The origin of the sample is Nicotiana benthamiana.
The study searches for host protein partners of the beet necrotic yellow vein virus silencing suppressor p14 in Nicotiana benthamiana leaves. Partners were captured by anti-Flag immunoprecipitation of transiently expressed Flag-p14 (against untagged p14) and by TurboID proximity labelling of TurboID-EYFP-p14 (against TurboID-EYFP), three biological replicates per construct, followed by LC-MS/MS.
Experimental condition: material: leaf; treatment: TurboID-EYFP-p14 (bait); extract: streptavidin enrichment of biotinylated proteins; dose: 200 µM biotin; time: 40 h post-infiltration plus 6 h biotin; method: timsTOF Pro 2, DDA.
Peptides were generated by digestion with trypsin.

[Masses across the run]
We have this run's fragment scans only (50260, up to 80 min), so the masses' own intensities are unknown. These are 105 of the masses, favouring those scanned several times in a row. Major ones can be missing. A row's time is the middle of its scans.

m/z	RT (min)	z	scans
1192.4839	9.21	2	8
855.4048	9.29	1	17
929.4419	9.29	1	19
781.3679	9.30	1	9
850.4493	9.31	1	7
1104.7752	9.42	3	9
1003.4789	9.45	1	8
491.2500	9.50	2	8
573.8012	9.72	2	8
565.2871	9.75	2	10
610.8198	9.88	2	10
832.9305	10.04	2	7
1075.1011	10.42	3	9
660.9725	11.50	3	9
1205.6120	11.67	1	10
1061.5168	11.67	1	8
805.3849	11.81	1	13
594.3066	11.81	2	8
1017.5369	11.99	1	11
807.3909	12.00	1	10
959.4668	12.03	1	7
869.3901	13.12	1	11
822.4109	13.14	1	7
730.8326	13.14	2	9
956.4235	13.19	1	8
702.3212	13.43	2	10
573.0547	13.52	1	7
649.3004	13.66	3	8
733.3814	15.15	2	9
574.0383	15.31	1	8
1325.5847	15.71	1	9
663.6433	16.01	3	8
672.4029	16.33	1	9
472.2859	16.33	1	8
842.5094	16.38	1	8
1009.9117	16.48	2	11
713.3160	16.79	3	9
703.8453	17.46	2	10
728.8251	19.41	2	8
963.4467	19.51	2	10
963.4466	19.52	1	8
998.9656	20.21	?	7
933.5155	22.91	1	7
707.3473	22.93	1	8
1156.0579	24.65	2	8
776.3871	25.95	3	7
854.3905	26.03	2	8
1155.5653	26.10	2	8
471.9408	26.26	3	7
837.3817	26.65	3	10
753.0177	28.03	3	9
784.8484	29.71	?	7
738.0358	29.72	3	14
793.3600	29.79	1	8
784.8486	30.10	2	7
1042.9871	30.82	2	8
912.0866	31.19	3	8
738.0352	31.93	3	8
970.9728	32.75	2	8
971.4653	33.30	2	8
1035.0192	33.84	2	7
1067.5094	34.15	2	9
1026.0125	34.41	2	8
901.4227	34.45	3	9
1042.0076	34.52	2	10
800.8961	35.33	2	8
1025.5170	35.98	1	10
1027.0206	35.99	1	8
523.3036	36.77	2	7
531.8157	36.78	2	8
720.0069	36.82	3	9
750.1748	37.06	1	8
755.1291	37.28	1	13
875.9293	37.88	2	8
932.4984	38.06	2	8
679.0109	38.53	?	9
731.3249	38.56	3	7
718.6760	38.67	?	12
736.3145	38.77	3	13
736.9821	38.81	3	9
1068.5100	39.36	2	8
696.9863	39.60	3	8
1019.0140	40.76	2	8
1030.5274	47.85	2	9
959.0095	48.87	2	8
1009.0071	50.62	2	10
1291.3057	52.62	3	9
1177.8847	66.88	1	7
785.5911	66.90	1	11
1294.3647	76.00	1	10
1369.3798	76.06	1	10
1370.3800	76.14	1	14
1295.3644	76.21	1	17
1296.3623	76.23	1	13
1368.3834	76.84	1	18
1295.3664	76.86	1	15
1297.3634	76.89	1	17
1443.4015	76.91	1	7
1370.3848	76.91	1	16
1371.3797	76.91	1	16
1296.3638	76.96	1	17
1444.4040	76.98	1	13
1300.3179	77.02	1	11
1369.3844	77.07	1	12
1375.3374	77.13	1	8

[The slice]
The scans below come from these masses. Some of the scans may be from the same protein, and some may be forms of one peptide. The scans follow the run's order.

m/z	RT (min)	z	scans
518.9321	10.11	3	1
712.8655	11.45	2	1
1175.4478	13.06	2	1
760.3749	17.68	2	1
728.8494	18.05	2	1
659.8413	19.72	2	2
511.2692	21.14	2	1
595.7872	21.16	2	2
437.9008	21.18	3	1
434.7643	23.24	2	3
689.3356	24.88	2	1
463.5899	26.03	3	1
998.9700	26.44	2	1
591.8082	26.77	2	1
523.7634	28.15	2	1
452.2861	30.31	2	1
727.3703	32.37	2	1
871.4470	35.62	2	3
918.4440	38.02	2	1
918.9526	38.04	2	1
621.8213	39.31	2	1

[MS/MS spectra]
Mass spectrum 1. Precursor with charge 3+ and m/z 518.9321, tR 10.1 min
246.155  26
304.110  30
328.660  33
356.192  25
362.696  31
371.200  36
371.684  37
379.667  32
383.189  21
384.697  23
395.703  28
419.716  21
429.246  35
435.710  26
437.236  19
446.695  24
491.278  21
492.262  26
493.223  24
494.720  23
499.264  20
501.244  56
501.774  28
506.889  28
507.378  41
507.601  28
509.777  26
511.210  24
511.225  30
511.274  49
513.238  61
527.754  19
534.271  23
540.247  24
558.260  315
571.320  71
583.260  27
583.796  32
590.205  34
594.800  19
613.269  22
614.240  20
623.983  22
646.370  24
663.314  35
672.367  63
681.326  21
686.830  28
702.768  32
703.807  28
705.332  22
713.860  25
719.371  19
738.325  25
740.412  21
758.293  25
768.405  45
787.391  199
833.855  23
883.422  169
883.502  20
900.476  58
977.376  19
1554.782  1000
Matched peaks:
- y3 +SHK, 371.200
- y5 +SI, 571.320
- y6 +T, 672.367
- y7 +D, 787.391
- y8 +L, 900.476
- y9++ +P, 499.264
- b4, 501.244
- b5 +G, 558.260
- b7 +PL, 768.405
- b7++, 384.697
- b8 +D, 883.422
- b5-H2O, 540.247
- b10-NH3++, 527.754
- b11-H2O++, 583.796
- precursor, 1554.782
- int(DTS), 304.110
- int(GPLD), 383.189
Putative peptide: RNETGPLDTSISHK - 0.99
Source protein: ABC transporter F family member 4-like (LOC104223746, A0A1U7W0J8, Nicotiana sylvestris)

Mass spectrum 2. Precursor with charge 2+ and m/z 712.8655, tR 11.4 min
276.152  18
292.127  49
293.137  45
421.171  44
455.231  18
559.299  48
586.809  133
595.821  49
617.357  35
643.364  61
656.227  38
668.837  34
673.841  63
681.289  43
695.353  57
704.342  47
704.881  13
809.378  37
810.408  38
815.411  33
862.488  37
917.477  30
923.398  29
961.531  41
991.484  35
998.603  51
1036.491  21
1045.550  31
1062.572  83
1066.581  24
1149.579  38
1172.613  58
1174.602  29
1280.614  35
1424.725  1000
Matched peaks:
- y2 +EK, 276.152
- y5 +DIL, 617.357
- y8 +TDK, 961.531
- y9 +T, 1062.572
- y10++ +Q, 595.821
- b8, 923.398
- b9 +I, 1036.491
- b10 +L, 1149.579
- y9-NH3, 1045.550
- y10-H2O, 1172.613
- y10-H2O++, 586.809
- y11-NH3++, 668.837
- precursor-NH3++, 704.342
- precursor, 1424.725
Putative peptide: AYQTTDKDILEK - 0.99
Source protein: protein-serine/threonine phosphatase (LOC104214199, A0A1U7VII5, Nicotiana sylvestris)

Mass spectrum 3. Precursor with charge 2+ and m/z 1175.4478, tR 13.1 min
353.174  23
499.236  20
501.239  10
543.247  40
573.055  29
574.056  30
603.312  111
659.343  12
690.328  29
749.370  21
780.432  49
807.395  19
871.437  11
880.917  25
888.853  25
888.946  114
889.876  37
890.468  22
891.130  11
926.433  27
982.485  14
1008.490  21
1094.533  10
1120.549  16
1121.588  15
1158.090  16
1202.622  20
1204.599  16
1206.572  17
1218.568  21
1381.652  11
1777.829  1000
Matched peaks: none made
Putative peptide: none found

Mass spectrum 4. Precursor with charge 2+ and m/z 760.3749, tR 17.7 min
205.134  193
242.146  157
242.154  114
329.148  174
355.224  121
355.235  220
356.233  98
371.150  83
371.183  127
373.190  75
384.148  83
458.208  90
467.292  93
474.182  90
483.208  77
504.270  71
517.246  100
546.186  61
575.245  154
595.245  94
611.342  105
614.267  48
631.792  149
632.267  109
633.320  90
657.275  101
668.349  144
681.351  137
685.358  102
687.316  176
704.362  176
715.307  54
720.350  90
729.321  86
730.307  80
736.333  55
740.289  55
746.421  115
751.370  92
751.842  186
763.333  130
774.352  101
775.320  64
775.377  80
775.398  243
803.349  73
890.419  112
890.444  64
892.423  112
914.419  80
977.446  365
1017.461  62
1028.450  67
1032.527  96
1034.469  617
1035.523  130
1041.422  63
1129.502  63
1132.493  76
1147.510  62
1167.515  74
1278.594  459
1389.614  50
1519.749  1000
Matched peaks:
- y5, 504.270
- y6 +E, 633.320
- y7 +A, 704.362
- y8 +A, 775.398
- y9 +D, 890.419
- y10 +S, 977.446
- y11 +G, 1034.469
- y13 +LM, 1278.594
- b2 +LQ, 242.146
- b3 +L, 355.235
- y11-NH3, 1017.461
- y12-H2O, 1147.510
- y14-NH3, 1389.614
- precursor-H2O++, 751.370
- int(QLM), 373.190
Putative peptide: LQLMGSDAAEAQASK - 0.99
Source protein: ABC transporter F family member 4-like (LOC104223746, A0A1U7W0J8, Nicotiana sylvestris)

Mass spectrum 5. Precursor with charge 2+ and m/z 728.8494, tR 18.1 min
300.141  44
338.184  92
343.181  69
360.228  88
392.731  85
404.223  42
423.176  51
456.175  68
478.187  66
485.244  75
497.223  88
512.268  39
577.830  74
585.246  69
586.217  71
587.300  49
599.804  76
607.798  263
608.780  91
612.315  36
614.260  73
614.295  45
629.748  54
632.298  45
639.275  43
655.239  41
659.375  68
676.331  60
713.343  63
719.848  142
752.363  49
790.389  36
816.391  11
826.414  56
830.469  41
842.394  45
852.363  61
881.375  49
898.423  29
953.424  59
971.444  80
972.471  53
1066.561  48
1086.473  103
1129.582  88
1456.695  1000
Matched peaks:
- y2 +YR, 338.184
- y3 +F, 485.244
- y4 +E, 614.295
- y6 +EV, 842.394
- y7 +E, 971.444
- y8 +D, 1086.473
- y9++ +K, 607.798
- b8, 972.471
- y7-H2O, 953.424
- precursor-H2O++, 719.848
- precursor, 1456.695
Putative peptide: ELKDEEVEFYR - 0.99
Source protein: methionine--tRNA ligase (LOC104243638, A0A1U7YED8, Nicotiana sylvestris)

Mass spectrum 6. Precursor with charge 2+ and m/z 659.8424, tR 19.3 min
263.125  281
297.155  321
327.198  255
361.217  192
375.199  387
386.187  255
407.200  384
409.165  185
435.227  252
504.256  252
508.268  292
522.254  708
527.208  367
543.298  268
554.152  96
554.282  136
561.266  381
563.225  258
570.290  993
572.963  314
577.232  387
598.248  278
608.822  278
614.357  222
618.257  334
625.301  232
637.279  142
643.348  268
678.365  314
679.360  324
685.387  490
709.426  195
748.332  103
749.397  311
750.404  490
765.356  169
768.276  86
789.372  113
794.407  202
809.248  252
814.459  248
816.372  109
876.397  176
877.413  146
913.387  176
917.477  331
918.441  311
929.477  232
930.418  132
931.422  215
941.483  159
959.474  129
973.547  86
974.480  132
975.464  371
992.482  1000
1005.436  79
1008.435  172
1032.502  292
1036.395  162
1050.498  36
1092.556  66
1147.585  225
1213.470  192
Matched peaks:
- y3 +SVR, 361.217
- y6 +GIM[+15.9949], 678.365
- y7 +A, 749.397
- y7++, 375.199
- y9 +NE, 992.482
- b3 +NLV, 327.198
- b5 +NE, 570.290
- y6-CH4SO, 614.357
- y9-H2O, 974.480
- y9-NH3, 975.464
- b8-NH3, 794.407
Putative peptide: NLVNEAGIM[+15.9949]SVR - 0.30
Source protein: ATP-dependent zinc metalloprotease FTSH 12, chloroplastic (LOC104224535, A0A1U7WJT9, Nicotiana sylvestris), if the peptide is right

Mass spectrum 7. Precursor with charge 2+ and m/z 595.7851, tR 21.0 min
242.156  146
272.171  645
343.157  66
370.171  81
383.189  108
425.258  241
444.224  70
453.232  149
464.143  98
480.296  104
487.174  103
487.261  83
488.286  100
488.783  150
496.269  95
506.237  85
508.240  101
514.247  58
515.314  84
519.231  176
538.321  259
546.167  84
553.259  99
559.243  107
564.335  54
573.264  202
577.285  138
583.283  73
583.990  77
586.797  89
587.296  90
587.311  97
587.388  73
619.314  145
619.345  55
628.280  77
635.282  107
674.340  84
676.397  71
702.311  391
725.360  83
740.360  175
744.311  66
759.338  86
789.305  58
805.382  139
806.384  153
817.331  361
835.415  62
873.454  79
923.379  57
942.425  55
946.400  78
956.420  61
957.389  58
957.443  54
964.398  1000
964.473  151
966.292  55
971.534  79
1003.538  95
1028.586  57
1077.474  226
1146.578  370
Matched peaks:
- y2 +PR, 272.171
- y4 +GD, 444.224
- y5 +E, 573.264
- y6 +E, 702.311
- y7 +D, 817.331
- y8 +F, 964.398
- y9 +L, 1077.474
- y3-NH3, 370.171
- y8-H2O, 946.400
Putative peptide: ILFDEEGDPR - 0.99
Source protein: non-specific serine/threonine protein kinase (LOC104243465, A0A1U7XYB3, Nicotiana sylvestris)

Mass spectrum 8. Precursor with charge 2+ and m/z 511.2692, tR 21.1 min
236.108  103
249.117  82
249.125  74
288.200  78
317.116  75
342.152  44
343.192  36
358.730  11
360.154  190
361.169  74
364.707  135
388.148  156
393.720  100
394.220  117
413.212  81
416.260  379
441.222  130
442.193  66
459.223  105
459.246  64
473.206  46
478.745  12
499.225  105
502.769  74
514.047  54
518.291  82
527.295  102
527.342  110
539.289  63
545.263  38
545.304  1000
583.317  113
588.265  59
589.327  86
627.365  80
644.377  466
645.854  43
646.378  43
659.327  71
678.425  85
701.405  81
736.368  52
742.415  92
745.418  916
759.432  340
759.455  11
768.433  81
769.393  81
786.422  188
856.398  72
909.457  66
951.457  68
Matched peaks:
- y2 +LR, 288.200
- y3 +Q, 416.260
- y4 +E, 545.304
- y5 +V, 644.377
- y6 +T, 745.418
- y4-H2O, 527.295
- b3-H2O, 360.154
- b4-H2O, 459.223
- b5-H2O, 588.265
- a2, 249.125
Putative peptide: EFTVEQLR - 0.99
Source protein: non-specific serine/threonine protein kinase (LOC104243465, A0A1U7XYB3, Nicotiana sylvestris)

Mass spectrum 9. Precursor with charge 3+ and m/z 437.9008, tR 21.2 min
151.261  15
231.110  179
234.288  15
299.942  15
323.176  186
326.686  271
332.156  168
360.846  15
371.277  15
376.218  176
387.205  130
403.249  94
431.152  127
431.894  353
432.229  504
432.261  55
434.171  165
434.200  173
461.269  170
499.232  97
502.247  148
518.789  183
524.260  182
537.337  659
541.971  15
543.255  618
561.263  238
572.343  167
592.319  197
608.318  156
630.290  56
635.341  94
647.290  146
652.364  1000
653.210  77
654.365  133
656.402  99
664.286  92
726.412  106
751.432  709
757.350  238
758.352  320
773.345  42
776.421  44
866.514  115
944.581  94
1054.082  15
Matched peaks:
- y4, 537.337
- y5 +D, 652.364
- y5++, 326.686
- y6 +V, 751.432
- y6++, 376.218
- y8++ +GL, 461.269
- y9++ +N[+0.9840], 518.789
- y10++ +F, 592.319
- b5, 561.263
- y5-NH3, 635.341
- b4-NH3, 431.152
- b5-H2O, 543.255
- b7-H2O, 757.350
- precursor-H2O+++, 431.894
- precursor-NH3+++, 432.229
Putative peptide: QFN[+0.9840]GLVDVYKK - 0.99
Source protein: a variant or close relative of ADP/ATP translocase (LOC104224738, A0A1U7WJB3, Nicotiana sylvestris)

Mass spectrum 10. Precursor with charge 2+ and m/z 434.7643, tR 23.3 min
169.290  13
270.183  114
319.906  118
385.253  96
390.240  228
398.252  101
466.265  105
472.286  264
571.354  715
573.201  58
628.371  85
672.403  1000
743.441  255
Matched peaks:
- y3 +IPR, 385.253
- y4 +S, 472.286
- y5 +V, 571.354
- b5-H2O, 466.265
- a3, 270.183
Putative peptide: LSPVSIPR - 0.40; else LSPVSLPR - 0.40
Source protein: Uncharacterized protein LOC104225821 isoform X1 (LOC104225821, A0A1U7WBH7, Nicotiana sylvestris)

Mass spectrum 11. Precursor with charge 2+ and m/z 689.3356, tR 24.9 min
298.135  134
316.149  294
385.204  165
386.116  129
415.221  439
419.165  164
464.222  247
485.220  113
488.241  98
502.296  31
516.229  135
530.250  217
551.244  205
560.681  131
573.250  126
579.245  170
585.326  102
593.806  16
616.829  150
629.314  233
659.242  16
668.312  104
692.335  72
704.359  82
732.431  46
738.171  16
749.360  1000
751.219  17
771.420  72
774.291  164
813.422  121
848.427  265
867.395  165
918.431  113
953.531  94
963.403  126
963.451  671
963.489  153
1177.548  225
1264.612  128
Matched peaks:
- y4, 464.222
- y5 +D, 579.245
- y6 +I, 692.335
- y7 +G, 749.360
- y8 +V, 848.427
- y9 +D, 963.451
- y11 +DV, 1177.548
- b3 +LSD, 316.149
- b4 +V, 415.221
- b5 +D, 530.250
- b6 +V, 629.314
- b3-H2O, 298.135
- b7-H2O, 668.312
- int(DVGI), 385.204
Putative peptide: LSDVDVGIDMGTR - 0.99
Source protein: ABC transporter F family member 4-like (LOC104223746, A0A1U7W0J8, Nicotiana sylvestris)

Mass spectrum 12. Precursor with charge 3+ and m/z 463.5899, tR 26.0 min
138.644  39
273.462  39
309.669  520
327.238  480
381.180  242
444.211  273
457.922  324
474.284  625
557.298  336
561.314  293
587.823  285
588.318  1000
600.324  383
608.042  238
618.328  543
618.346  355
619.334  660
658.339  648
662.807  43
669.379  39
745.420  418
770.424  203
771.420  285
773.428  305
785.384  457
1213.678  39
Matched peaks:
- y3 +LWR, 474.284
- y4 +S, 561.314
- y5 +G, 618.328
- y5++, 309.669
- y10++, 587.823
- b6, 658.339
- b7 +I, 771.420
- y5-H2O, 600.324
- y7-H2O, 770.424
- precursor-NH3+++, 457.922
- int(KEEG), 444.211
Putative peptide: TIKEEGIGSLWR - 0.90
Source protein: ADP/ATP translocase (LOC104224738, A0A1U7WJB3, Nicotiana sylvestris)

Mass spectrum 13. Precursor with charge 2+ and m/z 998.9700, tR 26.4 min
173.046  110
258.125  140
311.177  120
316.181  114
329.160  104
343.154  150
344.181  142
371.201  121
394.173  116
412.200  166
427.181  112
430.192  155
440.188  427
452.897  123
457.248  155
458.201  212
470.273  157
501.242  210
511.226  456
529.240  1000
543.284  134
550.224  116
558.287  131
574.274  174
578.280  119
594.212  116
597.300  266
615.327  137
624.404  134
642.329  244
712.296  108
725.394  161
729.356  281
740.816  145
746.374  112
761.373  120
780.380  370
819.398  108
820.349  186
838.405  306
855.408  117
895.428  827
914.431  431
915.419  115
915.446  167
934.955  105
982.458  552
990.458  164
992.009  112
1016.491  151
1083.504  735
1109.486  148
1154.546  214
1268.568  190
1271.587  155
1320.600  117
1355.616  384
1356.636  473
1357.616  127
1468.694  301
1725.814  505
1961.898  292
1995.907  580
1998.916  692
Matched peaks:
- y7, 838.405
- y8 +G, 895.428
- y9 +S, 982.458
- y10 +T, 1083.504
- y11 +A, 1154.546
- y12 +N, 1268.568
- y13 +S, 1355.616
- y14 +I, 1468.694
- y16 +WA, 1725.814
- b4, 458.201
- b5 +A, 529.240
- b6 +I, 642.329
- b7 +S, 729.356
- b9 +NA, 914.431
- y15-H2O++, 761.373
- b4-H2O, 440.188
- b5-H2O, 511.226
- a5, 501.242
- precursor-NH3++, 990.458
- int(AW), 258.125
- int(AAW), 329.160
Putative peptide: EAAWAISNATSGGSYDQIR - 0.99
Source protein: Importin subunit alpha (LOC104242812, A0A1U7YBN6, Nicotiana sylvestris)

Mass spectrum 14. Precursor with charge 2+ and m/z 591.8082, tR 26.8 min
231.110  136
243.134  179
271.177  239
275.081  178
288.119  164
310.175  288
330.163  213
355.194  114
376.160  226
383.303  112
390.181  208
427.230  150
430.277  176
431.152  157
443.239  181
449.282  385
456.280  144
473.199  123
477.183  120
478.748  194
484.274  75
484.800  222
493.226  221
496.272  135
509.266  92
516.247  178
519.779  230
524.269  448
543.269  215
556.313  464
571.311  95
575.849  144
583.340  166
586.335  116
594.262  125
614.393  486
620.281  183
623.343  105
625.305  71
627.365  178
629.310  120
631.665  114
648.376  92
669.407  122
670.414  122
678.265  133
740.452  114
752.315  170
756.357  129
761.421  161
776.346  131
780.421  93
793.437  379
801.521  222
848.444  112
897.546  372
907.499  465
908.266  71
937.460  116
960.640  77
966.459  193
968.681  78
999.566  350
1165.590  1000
Matched peaks:
- y2 +YK, 310.175
- y4 +DV, 524.269
- y5 +V, 623.343
- y7 +GL, 793.437
- y8 +N, 907.499
- b3 +QFN, 390.181
- b7-H2O, 756.357
Putative peptide: QFNGLVDVYK - 0.98
Source protein: a variant or close relative of ADP/ATP translocase (LOC104224738, A0A1U7WJB3, Nicotiana sylvestris)

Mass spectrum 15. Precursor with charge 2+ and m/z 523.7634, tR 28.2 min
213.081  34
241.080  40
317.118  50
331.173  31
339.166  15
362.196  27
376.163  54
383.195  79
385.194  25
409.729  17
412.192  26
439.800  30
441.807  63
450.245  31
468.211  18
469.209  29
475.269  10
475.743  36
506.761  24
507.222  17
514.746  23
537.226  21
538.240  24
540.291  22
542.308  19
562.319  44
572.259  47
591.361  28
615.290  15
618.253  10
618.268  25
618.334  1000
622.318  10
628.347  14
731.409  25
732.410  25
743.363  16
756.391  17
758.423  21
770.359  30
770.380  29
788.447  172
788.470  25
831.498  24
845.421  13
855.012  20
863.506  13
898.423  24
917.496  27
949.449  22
Matched peaks:
- y5, 618.334
- y6 +I, 731.409
- y7 +G, 788.447
- y8 +E, 917.496
- y8-H2O++, 450.245
- b2-H2O, 241.080
- b5-H2O, 468.211
Putative peptide: EEGIGSLWR - 0.95
Source protein: ADP/ATP translocase (LOC104224738, A0A1U7WJB3, Nicotiana sylvestris)

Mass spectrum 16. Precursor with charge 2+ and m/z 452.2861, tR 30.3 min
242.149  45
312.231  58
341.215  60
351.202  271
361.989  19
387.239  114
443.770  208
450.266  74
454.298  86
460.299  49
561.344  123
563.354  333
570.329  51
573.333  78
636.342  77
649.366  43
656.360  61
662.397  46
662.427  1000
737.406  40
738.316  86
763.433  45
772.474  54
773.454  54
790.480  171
Matched peaks:
- y3 +FGK, 351.202
- y4 +V, 450.266
- y5 +I, 563.354
- y6 +V, 662.427
- y7 +Q, 790.480
- b2 +LQ, 242.149
- b3 +V, 341.215
- b4 +I, 454.298
- y7-NH3, 773.454
- y7-NH3++, 387.239
- precursor-NH3++, 443.770
Putative peptide: LQVIVFGK - 0.99
Source protein: ADP/ATP translocase (LOC104224738, A0A1U7WJB3, Nicotiana sylvestris)

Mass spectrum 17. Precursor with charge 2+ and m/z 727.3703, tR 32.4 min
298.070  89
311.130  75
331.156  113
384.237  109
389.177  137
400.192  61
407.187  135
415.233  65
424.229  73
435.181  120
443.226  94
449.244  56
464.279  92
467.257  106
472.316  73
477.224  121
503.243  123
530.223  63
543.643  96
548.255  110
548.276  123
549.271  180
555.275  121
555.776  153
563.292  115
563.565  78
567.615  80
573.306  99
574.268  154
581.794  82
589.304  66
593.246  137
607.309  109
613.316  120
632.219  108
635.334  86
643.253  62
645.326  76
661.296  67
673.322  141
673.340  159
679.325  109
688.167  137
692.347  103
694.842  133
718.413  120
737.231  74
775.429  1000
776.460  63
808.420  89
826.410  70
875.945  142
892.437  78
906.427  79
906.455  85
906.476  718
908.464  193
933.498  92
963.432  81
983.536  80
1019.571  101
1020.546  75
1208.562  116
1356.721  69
Matched peaks:
- y8, 718.413
- y9 +G, 775.429
- y10 +M, 906.476
- y11 +L, 1019.571
- b4, 435.181
- b5 +L, 548.276
- b6 +M, 679.325
- b9 +GGV, 892.437
- b6-H2O, 661.296
Putative peptide: ATDFLMGGVSAAVSK - 0.80
Source protein: ADP/ATP translocase (LOC104224738, A0A1U7WJB3, Nicotiana sylvestris), if the peptide is right

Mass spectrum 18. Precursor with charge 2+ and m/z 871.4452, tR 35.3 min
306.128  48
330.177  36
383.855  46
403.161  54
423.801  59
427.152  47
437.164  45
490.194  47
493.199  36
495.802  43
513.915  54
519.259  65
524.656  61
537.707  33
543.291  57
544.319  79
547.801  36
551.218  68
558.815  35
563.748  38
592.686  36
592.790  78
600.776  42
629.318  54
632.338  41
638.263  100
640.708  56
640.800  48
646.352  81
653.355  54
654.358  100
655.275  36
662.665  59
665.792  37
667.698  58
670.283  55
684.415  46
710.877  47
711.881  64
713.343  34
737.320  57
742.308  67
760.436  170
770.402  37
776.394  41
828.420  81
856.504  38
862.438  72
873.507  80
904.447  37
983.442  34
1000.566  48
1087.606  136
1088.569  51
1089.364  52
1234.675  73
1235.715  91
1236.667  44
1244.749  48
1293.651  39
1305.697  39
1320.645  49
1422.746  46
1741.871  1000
Matched peaks:
- y6, 646.352
- y9 +QIL, 1000.566
- y10 +S, 1087.606
- y10++, 544.319
- y11 +F, 1234.675
- y12 +A, 1305.697
- y12++, 653.355
- y13++ +D, 710.877
- b4, 437.164
- b6 +AF, 655.275
- b7 +S, 742.308
- b9 +QI, 983.442
- y6-NH3, 629.318
- b5-H2O, 490.194
- b12-H2O, 1320.645
- precursor-H2O++, 862.438
- precursor, 1741.871
Putative peptide: SSFDAFSQILKNEGAK - 0.90
Source protein: a variant or close relative of ADP/ATP translocase (LOC104224738, A0A1U7WJB3, Nicotiana sylvestris)

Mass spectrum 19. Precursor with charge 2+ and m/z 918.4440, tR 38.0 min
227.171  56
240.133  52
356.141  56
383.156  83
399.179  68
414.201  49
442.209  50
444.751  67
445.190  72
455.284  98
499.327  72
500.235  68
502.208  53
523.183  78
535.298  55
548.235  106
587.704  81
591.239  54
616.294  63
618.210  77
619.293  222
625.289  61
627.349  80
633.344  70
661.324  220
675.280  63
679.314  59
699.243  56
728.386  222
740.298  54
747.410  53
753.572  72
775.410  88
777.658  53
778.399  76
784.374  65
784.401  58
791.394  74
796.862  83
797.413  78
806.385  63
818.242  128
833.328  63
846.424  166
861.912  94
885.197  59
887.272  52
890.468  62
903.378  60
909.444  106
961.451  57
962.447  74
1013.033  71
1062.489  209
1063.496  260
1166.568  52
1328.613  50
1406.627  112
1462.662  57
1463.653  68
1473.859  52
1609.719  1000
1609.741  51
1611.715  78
Matched peaks:
- y5, 619.293
- y8 +GGI, 846.424
- y9 +D, 961.451
- y10 +T, 1062.489
- y14, 1462.662
- y15 +F, 1609.719
- y16++ +I, 861.912
- b2 +II, 227.171
- b6, 661.324
- y15-NH3++, 796.862
- precursor-H2O++, 909.444
- y10 isotope, 1063.496
- y14 isotope, 1463.653
Putative peptide: IIFGDDITDGGIDDLEK - 0.99
Source protein: ATP-dependent zinc metalloprotease FTSH 12, chloroplastic (LOC104224535, A0A1U7WJT9, Nicotiana sylvestris)

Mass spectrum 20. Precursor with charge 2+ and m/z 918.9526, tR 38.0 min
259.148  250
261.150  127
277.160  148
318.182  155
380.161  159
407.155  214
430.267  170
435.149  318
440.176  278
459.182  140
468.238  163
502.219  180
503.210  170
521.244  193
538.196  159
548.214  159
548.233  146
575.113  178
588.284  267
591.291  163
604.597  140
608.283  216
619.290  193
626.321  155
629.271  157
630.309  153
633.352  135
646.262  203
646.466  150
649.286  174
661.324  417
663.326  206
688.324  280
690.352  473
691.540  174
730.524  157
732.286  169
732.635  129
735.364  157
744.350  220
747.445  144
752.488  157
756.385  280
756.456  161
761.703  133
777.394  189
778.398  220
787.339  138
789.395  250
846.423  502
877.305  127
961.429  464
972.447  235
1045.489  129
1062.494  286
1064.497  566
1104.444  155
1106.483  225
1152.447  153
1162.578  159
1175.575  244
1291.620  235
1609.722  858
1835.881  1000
Matched peaks:
- y5, 619.290
- y7 +GI, 789.395
- y8 +G, 846.423
- y9 +D, 961.429
- y10 +T, 1062.494
- y11 +I, 1175.575
- y11++, 588.284
- y15, 1609.722
- b6, 661.324
- b7-H2O, 756.385
- precursor, 1835.881
- int(IFG), 318.182
- int(FGDD), 435.149
Putative peptide: IIFGDDITDGGIDDLEK via the M+1 peak - 0.90
Source protein: ATP-dependent zinc metalloprotease FTSH 12, chloroplastic (LOC104224535, A0A1U7WJT9, Nicotiana sylvestris)

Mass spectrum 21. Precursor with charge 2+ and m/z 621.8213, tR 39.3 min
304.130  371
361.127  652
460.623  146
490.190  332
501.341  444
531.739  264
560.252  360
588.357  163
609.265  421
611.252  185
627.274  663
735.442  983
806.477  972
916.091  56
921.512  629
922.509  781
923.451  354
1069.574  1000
Matched peaks:
- y4, 501.341
- y6 +FS, 735.442
- y7 +A, 806.477
- y8 +D, 921.512
- b3-H2O, 304.130
- b5-H2O, 490.190
Putative peptide: SSFDAFSQILK - 0.90
Source protein: a variant or close relative of ADP/ATP translocase (LOC104224738, A0A1U7WJB3, Nicotiana sylvestris)

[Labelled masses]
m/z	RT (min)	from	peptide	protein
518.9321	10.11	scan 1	RNETGPLDTSISHK	ABC transporter F family member 4-like (A0A1U7W0J8)
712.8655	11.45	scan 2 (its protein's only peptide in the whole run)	AYQTTDKDILEK	protein-serine/threonine phosphatase (A0A1U7VII5) (rests on one peptide)
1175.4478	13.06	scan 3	not assigned	-
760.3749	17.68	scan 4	LQLMGSDAAEAQASK	ABC transporter F family member 4-like (A0A1U7W0J8)
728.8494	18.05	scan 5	ELKDEEVEFYR	methionine--tRNA ligase (A0A1U7YED8)
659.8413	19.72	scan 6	NLVNEAGIM[+15.9949]SVR (only a guess)	ATP-dependent zinc metalloprotease FTSH 12, chloroplastic (A0A1U7WJT9), if the peptide is right
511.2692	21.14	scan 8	EFTVEQLR	non-specific serine/threonine protein kinase (A0A1U7XYB3)
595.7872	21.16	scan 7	ILFDEEGDPR	non-specific serine/threonine protein kinase (A0A1U7XYB3)
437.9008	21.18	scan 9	QFN[+0.9840]GLVDVYKK	a variant or close relative of ADP/ATP translocase (A0A1U7WJB3)
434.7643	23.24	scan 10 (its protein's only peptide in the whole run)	LSPVSIPR (I or L uncertain)	Uncharacterized protein LOC104225821 isoform X1 (A0A1U7WBH7) (rests on one peptide)
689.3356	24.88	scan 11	LSDVDVGIDMGTR	ABC transporter F family member 4-like (A0A1U7W0J8)
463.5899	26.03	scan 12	TIKEEGIGSLWR	ADP/ATP translocase (A0A1U7WJB3)
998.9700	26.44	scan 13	EAAWAISNATSGGSYDQIR	Importin subunit alpha (A0A1U7YBN6)
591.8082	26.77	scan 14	QFNGLVDVYK	a variant or close relative of ADP/ATP translocase (A0A1U7WJB3)
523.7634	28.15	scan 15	EEGIGSLWR	ADP/ATP translocase (A0A1U7WJB3)
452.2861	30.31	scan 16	LQVIVFGK	ADP/ATP translocase (A0A1U7WJB3)
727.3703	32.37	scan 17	ATDFLMGGVSAAVSK (uncertain)	ADP/ATP translocase (A0A1U7WJB3), if the peptide is right
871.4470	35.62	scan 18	SSFDAFSQILKNEGAK	a variant or close relative of ADP/ATP translocase (A0A1U7WJB3)
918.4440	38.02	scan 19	IIFGDDITDGGIDDLEK	ATP-dependent zinc metalloprotease FTSH 12, chloroplastic (A0A1U7WJT9)
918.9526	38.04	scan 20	IIFGDDITDGGIDDLEK via the M+1 peak	ATP-dependent zinc metalloprotease FTSH 12, chloroplastic (A0A1U7WJT9)
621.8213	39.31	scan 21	SSFDAFSQILK	a variant or close relative of ADP/ATP translocase (A0A1U7WJB3)

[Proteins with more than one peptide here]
- Scans 1, 4 and 11: 3 peptides of ABC transporter F family member 4-like (LOC104223746, A0A1U7W0J8, Nicotiana sylvestris). These scans cover residues 99-112, 291-305 and 515-527 of its 725 residues.
- Scans 7 and 8: 2 peptides of non-specific serine/threonine protein kinase (LOC104243465, A0A1U7XYB3, Nicotiana sylvestris). These scans cover residues 42-49 and 186-195 of its 487 residues.
- Scans 9, 12, 14, 15, 16, 18 and 21: 7 peptides of ADP/ATP translocase (LOC104224738, A0A1U7WJB3, Nicotiana sylvestris) or of its close relatives. Scan 17 may belong here too.